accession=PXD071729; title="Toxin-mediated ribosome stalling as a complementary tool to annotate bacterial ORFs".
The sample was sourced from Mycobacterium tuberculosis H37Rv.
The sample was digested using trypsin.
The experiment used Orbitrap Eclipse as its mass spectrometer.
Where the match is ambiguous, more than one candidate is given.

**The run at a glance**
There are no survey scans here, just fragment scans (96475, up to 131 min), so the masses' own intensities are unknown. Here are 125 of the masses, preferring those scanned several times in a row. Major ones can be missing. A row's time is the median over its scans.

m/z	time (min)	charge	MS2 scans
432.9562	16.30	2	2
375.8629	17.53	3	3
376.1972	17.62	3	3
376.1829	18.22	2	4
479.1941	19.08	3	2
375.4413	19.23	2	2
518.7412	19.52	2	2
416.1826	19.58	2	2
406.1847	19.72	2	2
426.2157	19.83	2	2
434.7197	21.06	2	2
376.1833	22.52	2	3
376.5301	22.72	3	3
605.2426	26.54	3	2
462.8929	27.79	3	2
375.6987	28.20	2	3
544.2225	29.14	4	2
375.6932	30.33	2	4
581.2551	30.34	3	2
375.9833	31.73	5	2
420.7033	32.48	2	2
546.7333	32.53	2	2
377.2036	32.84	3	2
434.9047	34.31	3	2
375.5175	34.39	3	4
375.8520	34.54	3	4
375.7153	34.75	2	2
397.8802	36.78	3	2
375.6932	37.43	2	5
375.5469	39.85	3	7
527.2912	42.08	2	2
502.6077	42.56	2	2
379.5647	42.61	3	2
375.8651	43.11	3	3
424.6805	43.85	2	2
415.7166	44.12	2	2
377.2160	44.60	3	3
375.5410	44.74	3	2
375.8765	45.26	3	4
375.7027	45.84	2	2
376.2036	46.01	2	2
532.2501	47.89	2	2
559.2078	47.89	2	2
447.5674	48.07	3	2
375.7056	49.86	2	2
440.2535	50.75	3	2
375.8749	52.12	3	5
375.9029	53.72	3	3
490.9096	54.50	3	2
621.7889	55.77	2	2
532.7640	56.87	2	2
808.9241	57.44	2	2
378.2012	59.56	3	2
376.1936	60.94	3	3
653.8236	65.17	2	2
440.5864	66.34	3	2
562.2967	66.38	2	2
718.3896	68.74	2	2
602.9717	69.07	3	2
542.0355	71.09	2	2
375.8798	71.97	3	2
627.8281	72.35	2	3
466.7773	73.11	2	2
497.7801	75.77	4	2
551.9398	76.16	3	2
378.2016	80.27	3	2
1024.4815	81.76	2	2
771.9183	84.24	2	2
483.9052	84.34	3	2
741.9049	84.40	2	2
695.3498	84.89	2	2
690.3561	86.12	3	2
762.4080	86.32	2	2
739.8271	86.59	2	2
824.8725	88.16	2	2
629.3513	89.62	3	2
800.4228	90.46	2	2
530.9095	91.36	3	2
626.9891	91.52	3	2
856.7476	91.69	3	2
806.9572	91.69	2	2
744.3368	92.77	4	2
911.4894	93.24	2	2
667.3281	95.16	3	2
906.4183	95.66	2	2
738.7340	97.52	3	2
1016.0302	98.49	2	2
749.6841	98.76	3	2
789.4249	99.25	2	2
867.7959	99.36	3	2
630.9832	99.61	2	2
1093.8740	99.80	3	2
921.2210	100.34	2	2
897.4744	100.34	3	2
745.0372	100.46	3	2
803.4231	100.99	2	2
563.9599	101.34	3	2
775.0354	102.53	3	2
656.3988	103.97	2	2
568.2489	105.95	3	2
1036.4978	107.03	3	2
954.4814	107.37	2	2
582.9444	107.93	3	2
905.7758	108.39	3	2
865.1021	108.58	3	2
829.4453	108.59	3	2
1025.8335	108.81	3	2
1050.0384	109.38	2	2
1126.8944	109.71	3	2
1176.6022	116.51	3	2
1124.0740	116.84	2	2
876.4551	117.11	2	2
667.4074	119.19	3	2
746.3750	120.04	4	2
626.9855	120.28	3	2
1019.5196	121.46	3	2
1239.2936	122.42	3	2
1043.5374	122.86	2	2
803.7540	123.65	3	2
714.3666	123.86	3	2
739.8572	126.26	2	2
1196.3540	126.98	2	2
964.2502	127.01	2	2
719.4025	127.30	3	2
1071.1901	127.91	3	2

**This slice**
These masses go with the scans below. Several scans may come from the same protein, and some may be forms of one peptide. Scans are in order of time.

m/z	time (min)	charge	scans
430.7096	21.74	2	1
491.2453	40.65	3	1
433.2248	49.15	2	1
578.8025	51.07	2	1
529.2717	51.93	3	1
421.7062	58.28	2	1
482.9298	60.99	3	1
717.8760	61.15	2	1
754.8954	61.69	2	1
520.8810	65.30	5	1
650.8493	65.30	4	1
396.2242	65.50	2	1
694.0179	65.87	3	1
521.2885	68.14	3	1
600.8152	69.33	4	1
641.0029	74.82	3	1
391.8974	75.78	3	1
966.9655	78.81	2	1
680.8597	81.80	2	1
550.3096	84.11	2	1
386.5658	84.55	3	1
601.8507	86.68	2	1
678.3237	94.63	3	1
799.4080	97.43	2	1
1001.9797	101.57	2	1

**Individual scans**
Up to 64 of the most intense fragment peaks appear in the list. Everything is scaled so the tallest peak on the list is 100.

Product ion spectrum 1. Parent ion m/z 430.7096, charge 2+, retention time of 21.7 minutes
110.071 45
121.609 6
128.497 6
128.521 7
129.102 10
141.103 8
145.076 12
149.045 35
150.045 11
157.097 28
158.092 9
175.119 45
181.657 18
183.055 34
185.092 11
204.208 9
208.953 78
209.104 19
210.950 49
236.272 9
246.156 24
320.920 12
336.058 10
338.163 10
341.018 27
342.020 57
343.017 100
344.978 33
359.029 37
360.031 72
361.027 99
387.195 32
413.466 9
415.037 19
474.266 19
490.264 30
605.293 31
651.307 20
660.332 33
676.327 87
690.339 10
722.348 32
Best hit: SPADESVR
Posterior probability: 0.99
Peak labels: 175.12 y1, 490.26 y4, 605.29 y5, 676.33 y6, 387.20 y7(2+), 185.09 b2, 158.09 y1-17, 157.10 a2

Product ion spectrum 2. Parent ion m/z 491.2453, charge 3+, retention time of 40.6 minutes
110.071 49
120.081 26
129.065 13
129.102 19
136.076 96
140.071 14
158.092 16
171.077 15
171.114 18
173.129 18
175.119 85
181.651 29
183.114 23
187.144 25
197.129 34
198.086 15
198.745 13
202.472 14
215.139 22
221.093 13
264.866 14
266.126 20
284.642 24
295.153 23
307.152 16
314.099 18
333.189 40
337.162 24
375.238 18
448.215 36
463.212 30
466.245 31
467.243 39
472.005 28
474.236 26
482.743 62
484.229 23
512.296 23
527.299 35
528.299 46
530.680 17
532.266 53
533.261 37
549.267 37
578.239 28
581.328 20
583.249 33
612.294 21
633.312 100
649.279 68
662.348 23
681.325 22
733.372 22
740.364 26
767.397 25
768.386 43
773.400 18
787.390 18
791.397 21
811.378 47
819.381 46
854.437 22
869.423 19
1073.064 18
Best hit: AGHAFQQVTGYHR
Posterior probability: 0.99
Peak labels: 175.12 y1, 532.27 y4, 633.31 y5, 129.07 b2, 266.13 b3, 337.16 b4, 484.23 b5, 612.29 b6, 158.09 y1-17, 295.15 y2-17, 110.07 imm H, 120.08 imm F, 136.08 imm Y
Probable co-eluting peptide: HTGGTEVELTDTGR/3 at m/z 491.57, with 333.19 y3, 448.22 y4, 549.27 y5, 583.25 b6, 662.35 y6

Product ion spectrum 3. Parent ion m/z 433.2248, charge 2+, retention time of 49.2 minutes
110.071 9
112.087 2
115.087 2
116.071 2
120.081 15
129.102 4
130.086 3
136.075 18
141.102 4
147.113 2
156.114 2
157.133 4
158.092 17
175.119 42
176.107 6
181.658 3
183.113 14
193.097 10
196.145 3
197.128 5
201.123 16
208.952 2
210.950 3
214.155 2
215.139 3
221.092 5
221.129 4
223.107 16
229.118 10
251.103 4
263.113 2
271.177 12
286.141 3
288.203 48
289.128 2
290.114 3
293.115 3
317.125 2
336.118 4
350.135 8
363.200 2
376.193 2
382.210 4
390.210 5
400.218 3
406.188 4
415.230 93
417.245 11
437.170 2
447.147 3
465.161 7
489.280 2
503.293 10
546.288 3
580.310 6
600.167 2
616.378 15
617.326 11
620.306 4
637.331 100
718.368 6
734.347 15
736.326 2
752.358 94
Best hit: IDGYEIR
Posterior probability: 0.99
Peak labels: 175.12 y1, 288.20 y2, 417.25 y3, 580.31 y4, 637.33 y5, 752.36 y6, 229.12 b2, 286.14 b3, 158.09 y1-17, 271.18 y2-17, 400.22 y3-17, 620.31 y5-17, 734.35 y6-18, 201.12 a2, 193.10 internal-GY-28, 221.09 internal-GY, 293.12 internal-YE, 336.12 internal-DGY, 350.14 internal-GYE, 465.16 internal-DGYE, 112.09 imm R-17, 136.08 imm Y

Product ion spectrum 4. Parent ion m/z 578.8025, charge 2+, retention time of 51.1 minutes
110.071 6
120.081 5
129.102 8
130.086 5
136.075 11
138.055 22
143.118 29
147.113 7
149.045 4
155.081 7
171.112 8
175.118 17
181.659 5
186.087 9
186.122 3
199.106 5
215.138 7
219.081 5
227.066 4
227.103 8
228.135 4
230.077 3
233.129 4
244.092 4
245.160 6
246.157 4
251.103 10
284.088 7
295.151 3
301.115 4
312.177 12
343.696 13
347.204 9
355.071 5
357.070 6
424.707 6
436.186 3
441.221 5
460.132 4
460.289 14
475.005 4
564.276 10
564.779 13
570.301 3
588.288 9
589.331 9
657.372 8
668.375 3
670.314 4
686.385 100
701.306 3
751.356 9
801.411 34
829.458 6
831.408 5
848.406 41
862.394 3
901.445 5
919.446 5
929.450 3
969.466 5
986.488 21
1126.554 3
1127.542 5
Best hit: GLGQDPELTAR
Posterior probability: 0.99
Peak labels: 175.12 y1, 246.16 y2, 347.20 y3, 460.29 y4, 589.33 y5, 686.39 y6, 343.70 y6(2+), 801.41 y7, 986.49 y9, 171.11 b2, 228.14 b3, 668.38 y6-18, 969.47 y9-17, 143.12 a2, 186.09 internal-GQ, 199.11 internal-PE-28, 215.14 internal-LT, 227.10 internal-PE, 244.09 internal-QD, 301.12 internal-GQD

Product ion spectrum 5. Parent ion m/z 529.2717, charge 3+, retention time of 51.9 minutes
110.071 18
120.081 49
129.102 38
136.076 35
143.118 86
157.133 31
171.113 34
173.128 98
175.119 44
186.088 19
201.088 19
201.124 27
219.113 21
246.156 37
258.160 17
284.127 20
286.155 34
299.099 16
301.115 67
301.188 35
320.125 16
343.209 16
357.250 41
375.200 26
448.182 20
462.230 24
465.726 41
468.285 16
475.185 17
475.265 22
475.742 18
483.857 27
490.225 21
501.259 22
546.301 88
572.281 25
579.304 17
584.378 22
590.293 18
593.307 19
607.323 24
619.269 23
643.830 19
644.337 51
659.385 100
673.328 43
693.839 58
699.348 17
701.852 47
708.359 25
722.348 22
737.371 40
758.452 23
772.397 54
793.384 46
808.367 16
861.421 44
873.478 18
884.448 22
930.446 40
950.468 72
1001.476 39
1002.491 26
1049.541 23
Best hit: AVETAIAHADTYPAR
Posterior probability: 0.99
Peak labels: 175.12 y1, 246.16 y2, 343.21 y3, 607.32 y5, 722.35 y6, 793.38 y7, 930.45 y8, 465.73 y8(2+), 1001.48 y9, 593.31 y11(2+), 643.83 y12(2+), 171.11 b2, 590.29 y5-17, 699.35 y13-18(2+), 143.12 a2, 110.07 imm H, 136.08 imm Y
Probable co-eluting peptide: ANDVIAAATGR/2 at m/z 529.78, with 186.09 b2, 301.12 b3, 475.27 y5, 546.30 y6, 659.39 y7, 758.45 y8, 873.48 y9, 884.45 b10

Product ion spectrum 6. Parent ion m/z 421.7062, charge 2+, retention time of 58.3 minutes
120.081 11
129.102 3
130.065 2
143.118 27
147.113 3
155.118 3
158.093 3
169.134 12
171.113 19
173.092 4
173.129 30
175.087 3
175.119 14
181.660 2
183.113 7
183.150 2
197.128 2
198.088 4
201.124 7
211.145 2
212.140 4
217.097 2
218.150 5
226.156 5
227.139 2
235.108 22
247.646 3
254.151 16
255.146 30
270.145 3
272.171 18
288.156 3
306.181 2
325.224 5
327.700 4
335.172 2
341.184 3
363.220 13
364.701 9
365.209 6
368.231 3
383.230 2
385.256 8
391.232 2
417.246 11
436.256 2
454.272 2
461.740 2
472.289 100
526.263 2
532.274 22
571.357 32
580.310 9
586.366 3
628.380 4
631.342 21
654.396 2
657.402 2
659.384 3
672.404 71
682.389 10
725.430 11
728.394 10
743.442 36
Best hit: DFGSAFAK
Posterior probability: 0.90
Peak labels: 147.11 y1, 218.15 y2, 436.26 y4, 580.31 y6, 129.10 y1-18, 201.12 y2-17, 235.11 a2, 120.08 imm F
Probable co-eluting peptide: VATVSLPR/2 at m/z 421.76, with 171.11 b2, 175.12 y1, 272.17 y2, 385.26 y3, 472.29 y4, 571.36 y5, 672.40 y6, 743.44 y7

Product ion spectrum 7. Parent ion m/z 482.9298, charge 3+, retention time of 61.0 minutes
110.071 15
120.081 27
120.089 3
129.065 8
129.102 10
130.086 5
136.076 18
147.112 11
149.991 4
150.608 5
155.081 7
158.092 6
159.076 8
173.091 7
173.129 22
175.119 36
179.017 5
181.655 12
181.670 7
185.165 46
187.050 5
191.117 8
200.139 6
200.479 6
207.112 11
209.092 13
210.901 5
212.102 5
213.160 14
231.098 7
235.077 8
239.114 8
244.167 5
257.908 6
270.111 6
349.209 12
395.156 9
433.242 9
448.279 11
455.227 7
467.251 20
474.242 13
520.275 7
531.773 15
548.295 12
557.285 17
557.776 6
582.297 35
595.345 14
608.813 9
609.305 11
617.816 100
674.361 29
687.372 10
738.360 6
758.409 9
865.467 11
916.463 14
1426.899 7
Best hit: VLATEGTAEMLRR
Posterior probability: 0.99
Peak labels: 175.12 y1, 467.25 y8(2+), 531.77 y9(2+), 582.30 y10(2+), 617.82 y11(2+), 674.36 y12(2+), 213.16 b2, 158.09 y1-17, 916.46 y8-17, 608.81 y11-18(2+), 609.31 y11-17(2+), 185.17 a2, 155.08 internal-AT-18, 159.08 internal-GT, 173.09 internal-AT, 231.10 internal-TE

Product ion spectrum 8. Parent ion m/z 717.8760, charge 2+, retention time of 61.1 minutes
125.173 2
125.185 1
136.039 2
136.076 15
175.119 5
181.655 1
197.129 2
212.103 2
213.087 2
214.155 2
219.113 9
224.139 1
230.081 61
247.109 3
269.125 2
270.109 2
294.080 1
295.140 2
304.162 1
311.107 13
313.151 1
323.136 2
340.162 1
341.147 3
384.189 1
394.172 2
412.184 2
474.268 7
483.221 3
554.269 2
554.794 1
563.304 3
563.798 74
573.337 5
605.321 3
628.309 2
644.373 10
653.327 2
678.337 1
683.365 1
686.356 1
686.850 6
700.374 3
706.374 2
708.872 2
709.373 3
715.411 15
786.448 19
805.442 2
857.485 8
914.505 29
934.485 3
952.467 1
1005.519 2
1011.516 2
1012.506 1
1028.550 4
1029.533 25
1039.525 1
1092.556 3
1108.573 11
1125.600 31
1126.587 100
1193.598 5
Best hit: QLTSAEVTESTLR
Posterior probability: 0.90
Peak labels: 175.12 y1, 605.32 y5, 706.37 y6, 805.44 y7, 934.49 y8, 1005.52 y9, 1092.56 y10, 1193.60 y11, 224.14 b2-18, 214.16 a2, 708.87 parent-18(2+), 709.37 parent-18(2+) 13C
Probable co-eluting peptide: YM[Oxidation]PNGAAAAVGLER/2 at m/z 718.35, with 304.16 y2, 311.11 b2, 474.27 y4, 573.34 y5, 644.37 y6, 715.41 y7, 786.45 y8, 857.49 y9, 914.51 y10, 1028.55 y11, 1125.60 y12

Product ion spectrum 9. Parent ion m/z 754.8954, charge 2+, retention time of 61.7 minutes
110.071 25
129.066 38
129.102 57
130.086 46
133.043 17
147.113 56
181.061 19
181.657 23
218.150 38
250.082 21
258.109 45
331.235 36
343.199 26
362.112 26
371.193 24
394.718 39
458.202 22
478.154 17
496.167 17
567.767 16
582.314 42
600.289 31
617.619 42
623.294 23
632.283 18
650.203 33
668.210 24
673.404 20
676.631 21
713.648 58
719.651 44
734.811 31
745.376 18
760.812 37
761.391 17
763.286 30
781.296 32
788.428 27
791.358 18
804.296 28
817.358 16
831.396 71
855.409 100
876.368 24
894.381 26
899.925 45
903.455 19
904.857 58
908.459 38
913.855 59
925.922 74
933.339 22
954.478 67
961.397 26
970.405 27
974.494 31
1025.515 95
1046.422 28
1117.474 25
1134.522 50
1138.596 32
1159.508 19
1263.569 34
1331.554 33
Best hit: AEGLLAVTGDGAHAAR
Posterior probability: 0.90
Peak labels: 582.31 y6, 855.41 y9, 954.48 y10, 1025.52 y11, 1138.60 y12, 258.11 b3, 371.19 b4, 343.20 a4, 110.07 imm H

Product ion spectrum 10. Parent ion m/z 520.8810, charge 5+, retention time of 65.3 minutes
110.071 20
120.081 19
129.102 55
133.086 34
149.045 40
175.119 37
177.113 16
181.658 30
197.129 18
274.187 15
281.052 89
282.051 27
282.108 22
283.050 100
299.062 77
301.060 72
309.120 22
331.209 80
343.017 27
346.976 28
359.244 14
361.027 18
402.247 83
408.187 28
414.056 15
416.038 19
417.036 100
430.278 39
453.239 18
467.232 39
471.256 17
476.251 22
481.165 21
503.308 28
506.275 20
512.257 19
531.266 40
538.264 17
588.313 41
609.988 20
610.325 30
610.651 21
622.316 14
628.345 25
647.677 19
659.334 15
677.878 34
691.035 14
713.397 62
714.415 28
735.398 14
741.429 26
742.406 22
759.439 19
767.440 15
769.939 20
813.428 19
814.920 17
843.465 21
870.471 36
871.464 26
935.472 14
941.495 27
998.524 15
Best hit: AKHSGLSDHQIASLRPELAGEAGVR selected as M+1
Posterior probability: 0.99
Peak labels: 175.12 y1, 274.19 y2, 331.21 y3, 402.25 y4, 588.31 y6, 998.52 y10, 677.88 y13(2+), 713.40 y14(2+), 769.94 y15(2+), 467.23 b9(2+), 531.27 b10(2+), 609.99 b17(3+), 647.68 b18(3+), 110.07 imm H, 610.33 b17(3+) 13C

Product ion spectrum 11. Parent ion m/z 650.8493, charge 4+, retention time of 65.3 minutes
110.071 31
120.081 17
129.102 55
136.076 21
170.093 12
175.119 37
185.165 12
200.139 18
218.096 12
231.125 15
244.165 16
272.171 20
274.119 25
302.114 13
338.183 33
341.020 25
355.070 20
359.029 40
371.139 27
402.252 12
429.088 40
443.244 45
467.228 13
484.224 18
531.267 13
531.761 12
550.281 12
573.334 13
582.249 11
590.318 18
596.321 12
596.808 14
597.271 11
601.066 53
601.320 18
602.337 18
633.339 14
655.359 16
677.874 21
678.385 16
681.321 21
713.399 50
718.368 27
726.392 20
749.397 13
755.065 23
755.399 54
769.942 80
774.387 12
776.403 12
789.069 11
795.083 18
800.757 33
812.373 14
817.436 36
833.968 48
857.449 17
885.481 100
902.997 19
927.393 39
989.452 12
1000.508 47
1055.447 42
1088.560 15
Best hit: AKHSGLSDHQIASLRPELAGEAGVR selected as M+1
Posterior probability: 0.90
Peak labels: 175.12 y1, 402.25 y4, 677.87 y13(2+), 713.40 y14(2+), 769.94 y15(2+), 833.97 y16(2+), 1088.56 y21(2+), 755.07 y22(3+), 800.76 y23(3+), 200.14 b2, 467.23 b9(2+), 531.27 b10(2+), 755.40 y8-17, 110.07 imm H

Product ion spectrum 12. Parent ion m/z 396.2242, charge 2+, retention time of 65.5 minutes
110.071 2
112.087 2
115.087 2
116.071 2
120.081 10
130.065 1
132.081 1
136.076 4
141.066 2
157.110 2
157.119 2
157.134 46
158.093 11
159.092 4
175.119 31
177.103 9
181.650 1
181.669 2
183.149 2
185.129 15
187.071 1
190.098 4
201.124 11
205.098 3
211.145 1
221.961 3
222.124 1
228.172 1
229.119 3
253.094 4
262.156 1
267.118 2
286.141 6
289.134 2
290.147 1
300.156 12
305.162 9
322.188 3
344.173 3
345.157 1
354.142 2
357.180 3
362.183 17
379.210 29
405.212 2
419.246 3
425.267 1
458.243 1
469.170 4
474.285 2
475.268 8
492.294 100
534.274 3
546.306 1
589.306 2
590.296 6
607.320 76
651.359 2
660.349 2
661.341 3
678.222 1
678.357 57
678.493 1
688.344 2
Best hit: LADLGFR
Posterior probability: 0.99
Peak labels: 175.12 y1, 322.19 y2, 379.21 y3, 492.29 y4, 607.32 y5, 678.36 y6, 185.13 b2, 300.16 b3, 157.11 y1-18, 158.09 y1-17, 305.16 y2-17, 362.18 y3-17, 474.29 y4-18, 475.27 y4-17, 589.31 y5-18, 590.30 y5-17, 660.35 y6-18, 157.13 a2, 177.10 internal-GF-28, 187.07 internal-AD, 201.12 internal-DL-28, 205.10 internal-GF, 229.12 internal-DL, 286.14 internal-DLG, 357.18 internal-ADLG, 112.09 imm R-17, 120.08 imm F

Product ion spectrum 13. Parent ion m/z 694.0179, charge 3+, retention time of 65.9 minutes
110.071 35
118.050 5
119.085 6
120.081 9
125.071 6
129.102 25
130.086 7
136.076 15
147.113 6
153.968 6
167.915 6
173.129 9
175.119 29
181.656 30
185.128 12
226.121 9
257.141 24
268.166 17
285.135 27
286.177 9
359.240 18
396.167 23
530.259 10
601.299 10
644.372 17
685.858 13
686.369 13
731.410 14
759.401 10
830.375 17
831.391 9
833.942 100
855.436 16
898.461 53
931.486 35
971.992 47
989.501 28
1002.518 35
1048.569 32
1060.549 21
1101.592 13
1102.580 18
Best hit: HFEPAQPGRPTMSAVDAIR
Posterior probability: 0.99
Peak labels: 175.12 y1, 359.24 y3, 644.37 y6, 731.41 y7, 1060.55 y10, 685.86 y13(2+), 833.94 y16(2+), 898.46 y17(2+), 971.99 y18(2+), 285.14 b2, 396.17 b3-18, 601.30 b11-17(2+), 257.14 a2, 185.13 internal-AI, 110.07 imm H, 120.08 imm F

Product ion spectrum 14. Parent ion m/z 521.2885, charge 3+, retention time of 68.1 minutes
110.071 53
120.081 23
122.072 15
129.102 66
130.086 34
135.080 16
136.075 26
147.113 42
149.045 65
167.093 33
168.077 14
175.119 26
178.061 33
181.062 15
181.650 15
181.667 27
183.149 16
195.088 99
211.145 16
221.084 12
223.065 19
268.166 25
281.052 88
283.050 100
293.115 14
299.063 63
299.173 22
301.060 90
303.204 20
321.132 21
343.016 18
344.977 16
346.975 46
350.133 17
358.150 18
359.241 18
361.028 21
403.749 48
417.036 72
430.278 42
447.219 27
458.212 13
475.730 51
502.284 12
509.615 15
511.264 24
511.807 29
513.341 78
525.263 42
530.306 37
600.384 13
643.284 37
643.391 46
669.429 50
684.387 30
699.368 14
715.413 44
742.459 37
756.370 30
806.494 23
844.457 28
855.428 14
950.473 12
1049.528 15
Best hit: GHYEGVLHGVPIGVK
Posterior probability: 0.99
Peak labels: 147.11 y1, 303.20 y3, 513.34 y5, 669.43 y7, 806.49 y8, 403.75 y8(2+), 684.39 y13(2+), 502.28 y14(3+), 195.09 b2, 358.15 b3, 643.28 b6, 756.37 b7, 447.22 b8(2+), 475.73 b9(2+), 1049.53 b10, 525.26 b10(2+), 129.10 y1-18, 130.09 y1-17, 699.37 b14-18(2+), 167.09 a2, 268.17 internal-PIG, 350.13 internal-YEG, 110.07 imm H, 136.08 imm Y
Probable co-eluting peptide: QGIVLLQNR/2 at m/z 520.81, with 175.12 y1, 299.17 b3, 530.31 y4, 643.39 y5, 742.46 y6

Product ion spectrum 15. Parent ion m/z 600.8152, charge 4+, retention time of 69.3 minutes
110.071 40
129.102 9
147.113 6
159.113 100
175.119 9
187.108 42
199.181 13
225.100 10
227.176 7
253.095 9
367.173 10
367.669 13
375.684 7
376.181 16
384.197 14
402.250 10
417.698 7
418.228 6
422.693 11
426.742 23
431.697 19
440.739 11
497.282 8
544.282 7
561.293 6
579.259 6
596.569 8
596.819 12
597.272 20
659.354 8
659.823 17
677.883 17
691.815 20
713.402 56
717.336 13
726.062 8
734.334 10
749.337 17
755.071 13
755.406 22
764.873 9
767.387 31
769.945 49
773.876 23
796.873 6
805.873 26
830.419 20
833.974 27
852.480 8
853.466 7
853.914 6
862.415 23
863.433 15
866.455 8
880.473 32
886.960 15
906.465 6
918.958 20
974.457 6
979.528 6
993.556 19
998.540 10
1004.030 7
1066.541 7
Best hit: HSGLSDHQIASLRPELAGEAGVR
Posterior probability: 0.99
Peak labels: 175.12 y1, 402.25 y4, 659.35 y7, 998.54 y10, 677.88 y13(2+), 713.40 y14(2+), 769.95 y15(2+), 833.97 y16(2+), 726.06 y21(3+), 755.07 y22(3+), 225.10 b2, 597.27 b6, 734.33 b7, 367.67 b7(2+), 431.70 b8(2+), 755.41 y8-17, 579.26 b6-18, 422.69 b8-18(2+), 596.57 parent-17(4+), 110.07 imm H, 596.82 parent-17(4+) 13C

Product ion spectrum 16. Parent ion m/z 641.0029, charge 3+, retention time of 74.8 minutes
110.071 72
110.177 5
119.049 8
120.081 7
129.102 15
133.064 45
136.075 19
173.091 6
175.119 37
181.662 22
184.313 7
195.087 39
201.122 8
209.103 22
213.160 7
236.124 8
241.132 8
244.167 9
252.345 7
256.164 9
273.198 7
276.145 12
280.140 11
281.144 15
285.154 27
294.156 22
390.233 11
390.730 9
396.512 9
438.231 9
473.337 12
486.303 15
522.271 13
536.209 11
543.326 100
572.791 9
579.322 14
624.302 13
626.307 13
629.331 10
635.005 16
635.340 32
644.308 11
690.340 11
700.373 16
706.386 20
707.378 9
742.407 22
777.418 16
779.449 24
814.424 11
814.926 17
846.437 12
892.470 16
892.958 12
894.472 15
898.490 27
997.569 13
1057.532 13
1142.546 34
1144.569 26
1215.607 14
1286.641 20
Best hit: HGVVELAASYDHVGPITR
Posterior probability: 0.99
Peak labels: 175.12 y1, 486.30 y4, 543.33 y5, 779.45 y7, 390.23 y7(2+), 894.47 y8, 1057.53 y9, 1144.57 y10, 572.79 y10(2+), 1215.61 y11, 1286.64 y12, 700.37 y13(2+), 814.42 y15(2+), 892.47 y17(2+), 195.09 b2, 294.16 b3, 522.27 b5, 635.34 b6, 706.39 b7, 777.42 b8, 1142.55 b11, 276.15 b3-18, 846.44 b9-18, 635.01 parent-18(3+), 256.16 internal-GVV, 110.07 imm H, 136.08 imm Y, 814.93 y15(2+) 13C

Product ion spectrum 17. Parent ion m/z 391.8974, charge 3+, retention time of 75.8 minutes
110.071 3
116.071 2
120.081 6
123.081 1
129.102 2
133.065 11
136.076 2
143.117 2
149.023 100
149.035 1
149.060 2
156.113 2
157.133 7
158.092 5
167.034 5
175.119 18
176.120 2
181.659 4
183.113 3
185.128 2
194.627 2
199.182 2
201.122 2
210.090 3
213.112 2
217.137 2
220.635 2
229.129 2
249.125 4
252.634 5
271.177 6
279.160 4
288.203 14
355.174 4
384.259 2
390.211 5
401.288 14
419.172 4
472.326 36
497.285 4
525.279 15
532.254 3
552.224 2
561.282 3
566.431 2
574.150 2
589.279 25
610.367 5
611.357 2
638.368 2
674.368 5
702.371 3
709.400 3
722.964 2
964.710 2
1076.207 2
Best hit: M[Oxidation]RDLGIAILR
Posterior probability: 0.99
Peak labels: 175.12 y1, 288.20 y2, 401.29 y3, 472.33 y4, 419.17 b3, 210.09 b3(2+), 532.25 b4, 589.28 b5, 158.09 y1-17, 271.18 y2-17, 384.26 y3-17, 355.17 b3-64, 525.28 b5-64, 638.37 b6-64, 709.40 b7-64, 561.28 a5, 176.12 y1 13C

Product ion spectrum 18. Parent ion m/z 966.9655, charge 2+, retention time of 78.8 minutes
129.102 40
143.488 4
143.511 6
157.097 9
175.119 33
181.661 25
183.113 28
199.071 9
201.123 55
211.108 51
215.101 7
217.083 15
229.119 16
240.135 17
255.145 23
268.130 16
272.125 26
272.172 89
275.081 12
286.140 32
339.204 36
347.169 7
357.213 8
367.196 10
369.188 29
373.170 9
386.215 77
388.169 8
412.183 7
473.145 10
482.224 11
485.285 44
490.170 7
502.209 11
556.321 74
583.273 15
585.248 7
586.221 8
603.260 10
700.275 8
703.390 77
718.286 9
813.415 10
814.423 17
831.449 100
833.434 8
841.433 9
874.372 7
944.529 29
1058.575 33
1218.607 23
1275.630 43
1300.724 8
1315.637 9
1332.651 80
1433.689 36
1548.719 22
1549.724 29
Best hit: EVGVDTGGC[Carbamidomethyl]NIQFAVNPR
Posterior probability: 0.99
Peak labels: 175.12 y1, 272.17 y2, 386.22 y3, 485.29 y4, 556.32 y5, 703.39 y6, 831.45 y7, 944.53 y8, 1058.58 y9, 1218.61 y10, 1275.63 y11, 1332.65 y12, 1433.69 y13, 1548.72 y14, 229.12 b2, 286.14 b3, 255.15 y2-17, 369.19 y3-17, 814.42 y7-17, 211.11 b2-18, 268.13 b3-18, 367.20 b4-18, 482.22 b5-18, 583.27 b6-18, 201.12 a2, 129.10 internal-VG-28, 157.10 internal-VG, 199.07 internal-DT-18, 217.08 internal-DT, 272.13 internal-GVD, 275.08 internal-C[Carbamidomethyl]N, 347.17 internal-QFA, 373.17 internal-GVDT, 1549.72 y14 13C

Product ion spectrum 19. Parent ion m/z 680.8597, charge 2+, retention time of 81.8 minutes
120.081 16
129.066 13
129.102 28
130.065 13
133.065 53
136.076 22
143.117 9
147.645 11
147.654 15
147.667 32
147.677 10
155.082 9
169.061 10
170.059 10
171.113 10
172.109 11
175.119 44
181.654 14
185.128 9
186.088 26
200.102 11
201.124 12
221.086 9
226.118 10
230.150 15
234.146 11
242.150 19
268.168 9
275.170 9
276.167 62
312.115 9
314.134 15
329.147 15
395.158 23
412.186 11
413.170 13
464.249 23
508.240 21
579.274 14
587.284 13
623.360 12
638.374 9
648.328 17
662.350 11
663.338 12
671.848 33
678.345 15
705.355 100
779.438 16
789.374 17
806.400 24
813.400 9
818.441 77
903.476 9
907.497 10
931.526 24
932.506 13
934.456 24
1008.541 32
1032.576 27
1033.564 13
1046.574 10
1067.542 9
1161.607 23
Best hit: QAETLLGSLGDTR
Posterior probability: 0.99
Peak labels: 175.12 y1, 276.17 y2, 648.33 y6, 705.36 y7, 818.44 y8, 931.53 y9, 1032.58 y10, 1161.61 y11, 200.10 b2, 329.15 b3, 312.12 b3-17, 412.19 b4-18, 413.17 b4-17, 1067.54 b11-18, 172.11 a2, 671.85 parent-18(2+)

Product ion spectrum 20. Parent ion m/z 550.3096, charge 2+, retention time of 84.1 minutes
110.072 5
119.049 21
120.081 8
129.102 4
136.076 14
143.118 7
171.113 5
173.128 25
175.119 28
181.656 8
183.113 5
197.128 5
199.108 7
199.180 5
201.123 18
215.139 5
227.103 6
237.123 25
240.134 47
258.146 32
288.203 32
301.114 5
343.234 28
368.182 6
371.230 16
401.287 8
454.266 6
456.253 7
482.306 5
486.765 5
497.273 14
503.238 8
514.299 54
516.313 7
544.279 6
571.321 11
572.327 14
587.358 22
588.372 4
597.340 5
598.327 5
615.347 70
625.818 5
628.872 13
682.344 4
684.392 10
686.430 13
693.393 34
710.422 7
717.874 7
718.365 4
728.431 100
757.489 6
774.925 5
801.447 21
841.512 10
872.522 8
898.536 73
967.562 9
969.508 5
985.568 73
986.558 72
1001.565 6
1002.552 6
Best hit: IGQDVADLLR
Posterior probability: 0.90
Peak labels: 175.12 y1, 288.20 y2, 401.29 y3, 516.31 y4, 801.45 y7, 171.11 b2, 456.25 y8-18(2+), 969.51 y9-17, 143.12 a2
Probable co-eluting peptide: ISGLLTPELR/2 at m/z 549.83, with 201.12 b2, 258.15 b3, 371.23 b4, 514.30 y4, 615.35 y5, 728.43 y6, 841.51 y7, 898.54 y8, 985.57 y9

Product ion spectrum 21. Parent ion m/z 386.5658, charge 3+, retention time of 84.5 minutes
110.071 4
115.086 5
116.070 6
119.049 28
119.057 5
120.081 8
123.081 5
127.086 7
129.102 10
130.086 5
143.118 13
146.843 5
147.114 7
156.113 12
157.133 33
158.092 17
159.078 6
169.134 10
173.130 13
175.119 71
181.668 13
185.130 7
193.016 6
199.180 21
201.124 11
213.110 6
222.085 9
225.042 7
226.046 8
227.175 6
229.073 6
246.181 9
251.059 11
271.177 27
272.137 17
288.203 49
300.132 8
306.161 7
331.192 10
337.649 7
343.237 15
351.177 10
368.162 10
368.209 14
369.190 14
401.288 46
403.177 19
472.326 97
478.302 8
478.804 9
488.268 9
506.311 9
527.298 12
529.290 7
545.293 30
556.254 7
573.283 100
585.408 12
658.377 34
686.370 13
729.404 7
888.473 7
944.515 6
Relative to scan 17, this peptide measures about 15.99 Da lighter. Shared peaks include that scan's y1, y2, y3 and y4. Moved by the same mass: scan 17's b3 to 403.18, b5 to 573.28.
Best hit: MRDLGIAILR
Posterior probability: 0.99
Peak labels: 175.12 y1, 288.20 y2, 401.29 y3, 472.33 y4, 585.41 y5, 403.18 b3, 573.28 b5, 686.37 b6, 158.09 y1-17, 271.18 y2-17, 556.25 b5-17, 658.38 a6, 157.13 internal-IA-28, 185.13 internal-IA, 199.18 internal-IL-28, 227.18 internal-IL, 272.14 internal-RD

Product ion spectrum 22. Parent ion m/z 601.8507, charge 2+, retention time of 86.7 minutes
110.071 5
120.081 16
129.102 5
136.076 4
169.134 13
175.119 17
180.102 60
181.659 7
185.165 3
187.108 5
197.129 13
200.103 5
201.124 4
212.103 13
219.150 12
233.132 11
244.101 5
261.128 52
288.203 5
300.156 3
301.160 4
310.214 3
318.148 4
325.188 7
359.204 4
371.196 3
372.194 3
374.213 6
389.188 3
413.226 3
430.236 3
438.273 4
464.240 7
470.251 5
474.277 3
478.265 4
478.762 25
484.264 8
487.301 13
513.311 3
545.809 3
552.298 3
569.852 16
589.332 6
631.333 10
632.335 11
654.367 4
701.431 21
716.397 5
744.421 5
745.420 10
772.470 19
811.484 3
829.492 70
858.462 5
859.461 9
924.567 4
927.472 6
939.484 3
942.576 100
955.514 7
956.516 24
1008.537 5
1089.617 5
Best hit: IM[Oxidation]LGATIAQLR
Posterior probability: 0.99
Peak labels: 175.12 y1, 288.20 y2, 487.30 y4, 701.43 y6, 772.47 y7, 829.49 y8, 942.58 y9, 1089.62 y10, 261.13 b2, 374.21 b3, 716.40 b7, 811.48 y8-18, 924.57 y9-18, 197.13 b2-64, 310.21 b3-64, 413.23 b4-18, 438.27 b5-64, 484.26 b5-18, 233.13 a2, 569.85 parent-64(2+), 200.10 internal-AQ, 318.15 internal-M[Oxidation]LG, 389.19 internal-M[Oxidation]LGA
Probable co-eluting peptide: VFPNLFATHR/2 at m/z 601.33, with 631.33 y5, 744.42 y6, 858.46 y7, 955.51 y8

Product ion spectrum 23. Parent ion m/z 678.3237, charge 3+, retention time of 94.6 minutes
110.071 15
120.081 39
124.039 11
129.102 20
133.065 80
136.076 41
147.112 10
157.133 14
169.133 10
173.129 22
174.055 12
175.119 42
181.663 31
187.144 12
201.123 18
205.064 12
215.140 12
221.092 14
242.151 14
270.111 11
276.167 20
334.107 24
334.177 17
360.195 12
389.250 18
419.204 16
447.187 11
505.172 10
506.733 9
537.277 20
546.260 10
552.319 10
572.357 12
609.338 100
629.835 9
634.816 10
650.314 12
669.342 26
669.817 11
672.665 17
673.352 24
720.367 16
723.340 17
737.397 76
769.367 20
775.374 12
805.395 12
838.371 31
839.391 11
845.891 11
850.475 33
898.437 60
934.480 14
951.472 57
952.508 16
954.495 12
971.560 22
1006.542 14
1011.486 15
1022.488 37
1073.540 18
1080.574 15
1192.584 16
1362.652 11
Best hit: GM[Oxidation]EIVYDEETLQGYITR
Posterior probability: 0.99
Peak labels: 175.12 y1, 276.17 y2, 389.25 y3, 552.32 y4, 609.34 y5, 737.40 y6, 850.48 y7, 1080.57 y9, 205.06 b2, 334.11 b3, 447.19 b4, 546.26 b5, 720.37 y6-17, 360.20 y6-18(2+), 1192.58 y10-17, 270.11 b3-64, 334.18 internal-GYI, 136.08 imm Y

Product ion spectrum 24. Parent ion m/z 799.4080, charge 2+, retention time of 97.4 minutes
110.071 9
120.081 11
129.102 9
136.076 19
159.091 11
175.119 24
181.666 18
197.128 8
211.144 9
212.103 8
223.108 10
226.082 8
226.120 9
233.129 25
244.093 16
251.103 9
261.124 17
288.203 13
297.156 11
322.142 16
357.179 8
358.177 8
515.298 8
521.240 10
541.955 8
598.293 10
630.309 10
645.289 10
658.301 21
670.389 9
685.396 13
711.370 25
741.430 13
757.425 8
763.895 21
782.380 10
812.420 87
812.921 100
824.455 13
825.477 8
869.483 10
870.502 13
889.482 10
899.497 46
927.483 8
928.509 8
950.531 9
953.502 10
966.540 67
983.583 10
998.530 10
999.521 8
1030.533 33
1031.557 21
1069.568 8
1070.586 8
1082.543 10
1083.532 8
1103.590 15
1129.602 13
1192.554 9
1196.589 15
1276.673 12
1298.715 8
Best hit: SYAFVMPETALAAAR
Posterior probability: 0.90
Peak labels: 175.12 y1, 899.50 y9, 1030.53 y10, 1129.60 y11, 1276.67 y12, 251.10 b2, 322.14 b3, 223.11 a2, 120.08 imm F, 136.08 imm Y
Probable co-eluting peptide: IPVSDAQLEENPYLPPYYHPGLNAPEIR/4 at m/z 798.91, with 211.14 b2, 288.20 y2, 711.37 b7, 824.46 b8, 869.48 y8, 966.54 y9, 1082.54 b10, 1103.59 y10

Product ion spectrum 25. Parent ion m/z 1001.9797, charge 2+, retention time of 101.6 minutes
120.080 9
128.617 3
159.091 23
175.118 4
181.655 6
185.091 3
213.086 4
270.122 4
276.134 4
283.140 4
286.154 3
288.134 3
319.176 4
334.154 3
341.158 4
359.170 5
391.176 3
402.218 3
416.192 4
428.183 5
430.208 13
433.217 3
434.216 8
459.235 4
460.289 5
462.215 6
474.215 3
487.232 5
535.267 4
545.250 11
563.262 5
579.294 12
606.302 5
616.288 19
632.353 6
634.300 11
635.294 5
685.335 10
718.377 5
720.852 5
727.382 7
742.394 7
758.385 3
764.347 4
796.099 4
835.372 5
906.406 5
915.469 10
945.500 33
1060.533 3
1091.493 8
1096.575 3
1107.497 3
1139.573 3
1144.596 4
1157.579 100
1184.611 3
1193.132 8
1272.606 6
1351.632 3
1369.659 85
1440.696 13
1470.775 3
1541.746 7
Best hit: AGFWTAPDPDGGIEEALTR
Posterior probability: 0.99
Peak labels: 175.12 y1, 460.29 y4, 718.38 y6, 945.50 y9, 1060.53 y10, 1157.58 y11, 579.29 y11(2+), 1272.61 y12, 1369.66 y13, 685.34 y13(2+), 1440.70 y14, 720.85 y14(2+), 1541.75 y15, 276.13 b3, 462.22 b4, 563.26 b5, 634.30 b6, 1139.57 y11-18, 545.25 b5-18, 616.29 b6-18, 434.22 a4, 535.27 a5, 606.30 a6, 185.09 internal-PD-28, 213.09 internal-PD, 270.12 internal-WT-18, 288.13 internal-WT, 334.15 internal-FW, 341.16 internal-WTA-18, 359.17 internal-WTA, 391.18 internal-GFW, 120.08 imm F, 159.09 imm W

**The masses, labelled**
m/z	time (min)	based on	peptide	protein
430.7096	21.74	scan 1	SPADESVR	mce4F
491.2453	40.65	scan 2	AGHAFQQVTGYHR	amiD
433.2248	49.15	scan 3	IDGYEIR	carB
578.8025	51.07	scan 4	GLGQDPELTAR	amiD
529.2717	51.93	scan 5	AVETAIAHADTYPAR	amiD
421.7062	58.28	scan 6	DFGSAFAK	carB
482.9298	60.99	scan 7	VLATEGTAEMLRR	carB
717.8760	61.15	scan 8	QLTSAEVTESTLR	amiD
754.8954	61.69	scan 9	AEGLLAVTGDGAHAAR	carB
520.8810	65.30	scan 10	AKHSGLSDHQIASLRPELAGEAGVR selected as M+1	carB
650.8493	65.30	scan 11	AKHSGLSDHQIASLRPELAGEAGVR selected as M+1	carB
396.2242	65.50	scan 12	LADLGFR	carB
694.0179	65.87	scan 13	HFEPAQPGRPTMSAVDAIR	carB
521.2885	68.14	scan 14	GHYEGVLHGVPIGVK	amiD
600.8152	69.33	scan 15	HSGLSDHQIASLRPELAGEAGVR	carB
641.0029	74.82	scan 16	HGVVELAASYDHVGPITR	amiD
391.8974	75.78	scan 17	M[Oxidation]RDLGIAILR	carB
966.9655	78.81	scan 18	EVGVDTGGC[Carbamidomethyl]NIQFAVNPR	carB
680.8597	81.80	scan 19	QAETLLGSLGDTR	mce4F
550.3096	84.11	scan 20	IGQDVADLLR	mce4F
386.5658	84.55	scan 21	MRDLGIAILR	carB
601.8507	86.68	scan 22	IM[Oxidation]LGATIAQLR	carB
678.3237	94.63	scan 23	GM[Oxidation]EIVYDEETLQGYITR	carB
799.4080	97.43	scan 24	SYAFVMPETALAAAR	amiD
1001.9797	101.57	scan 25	AGFWTAPDPDGGIEEALTR	carB

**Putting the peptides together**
- Scans 1, 19 and 20: 3 peptides of Mce-family protein Mce4F (mce4F, I6YC95). These scans cover residues 135-157 and 338-345 of its 564 residues.
- Scans 2, 4, 5, 8, 14, 16 and 24: 7 peptides of Putative amidase AmiD (amiD, P9WQ93). These scans cover residues 33-45, 56-70, 79-93, 213-230, 324-338, 402-412 and 458-470 of its 475 residues.
- Scans 3, 6, 7, 9, 10, 11, 12, 13, 15, 17, 18, 21, 22, 23 and 25: 13 peptides of Carbamoyl phosphate synthase large chain (carB, P9WPK3). These scans cover residues 269-296, 411-429, 492-516, 738-754, 882-908, 952-959, 993-1012, 1023-1041 and 1060-1066 of its 1115 residues.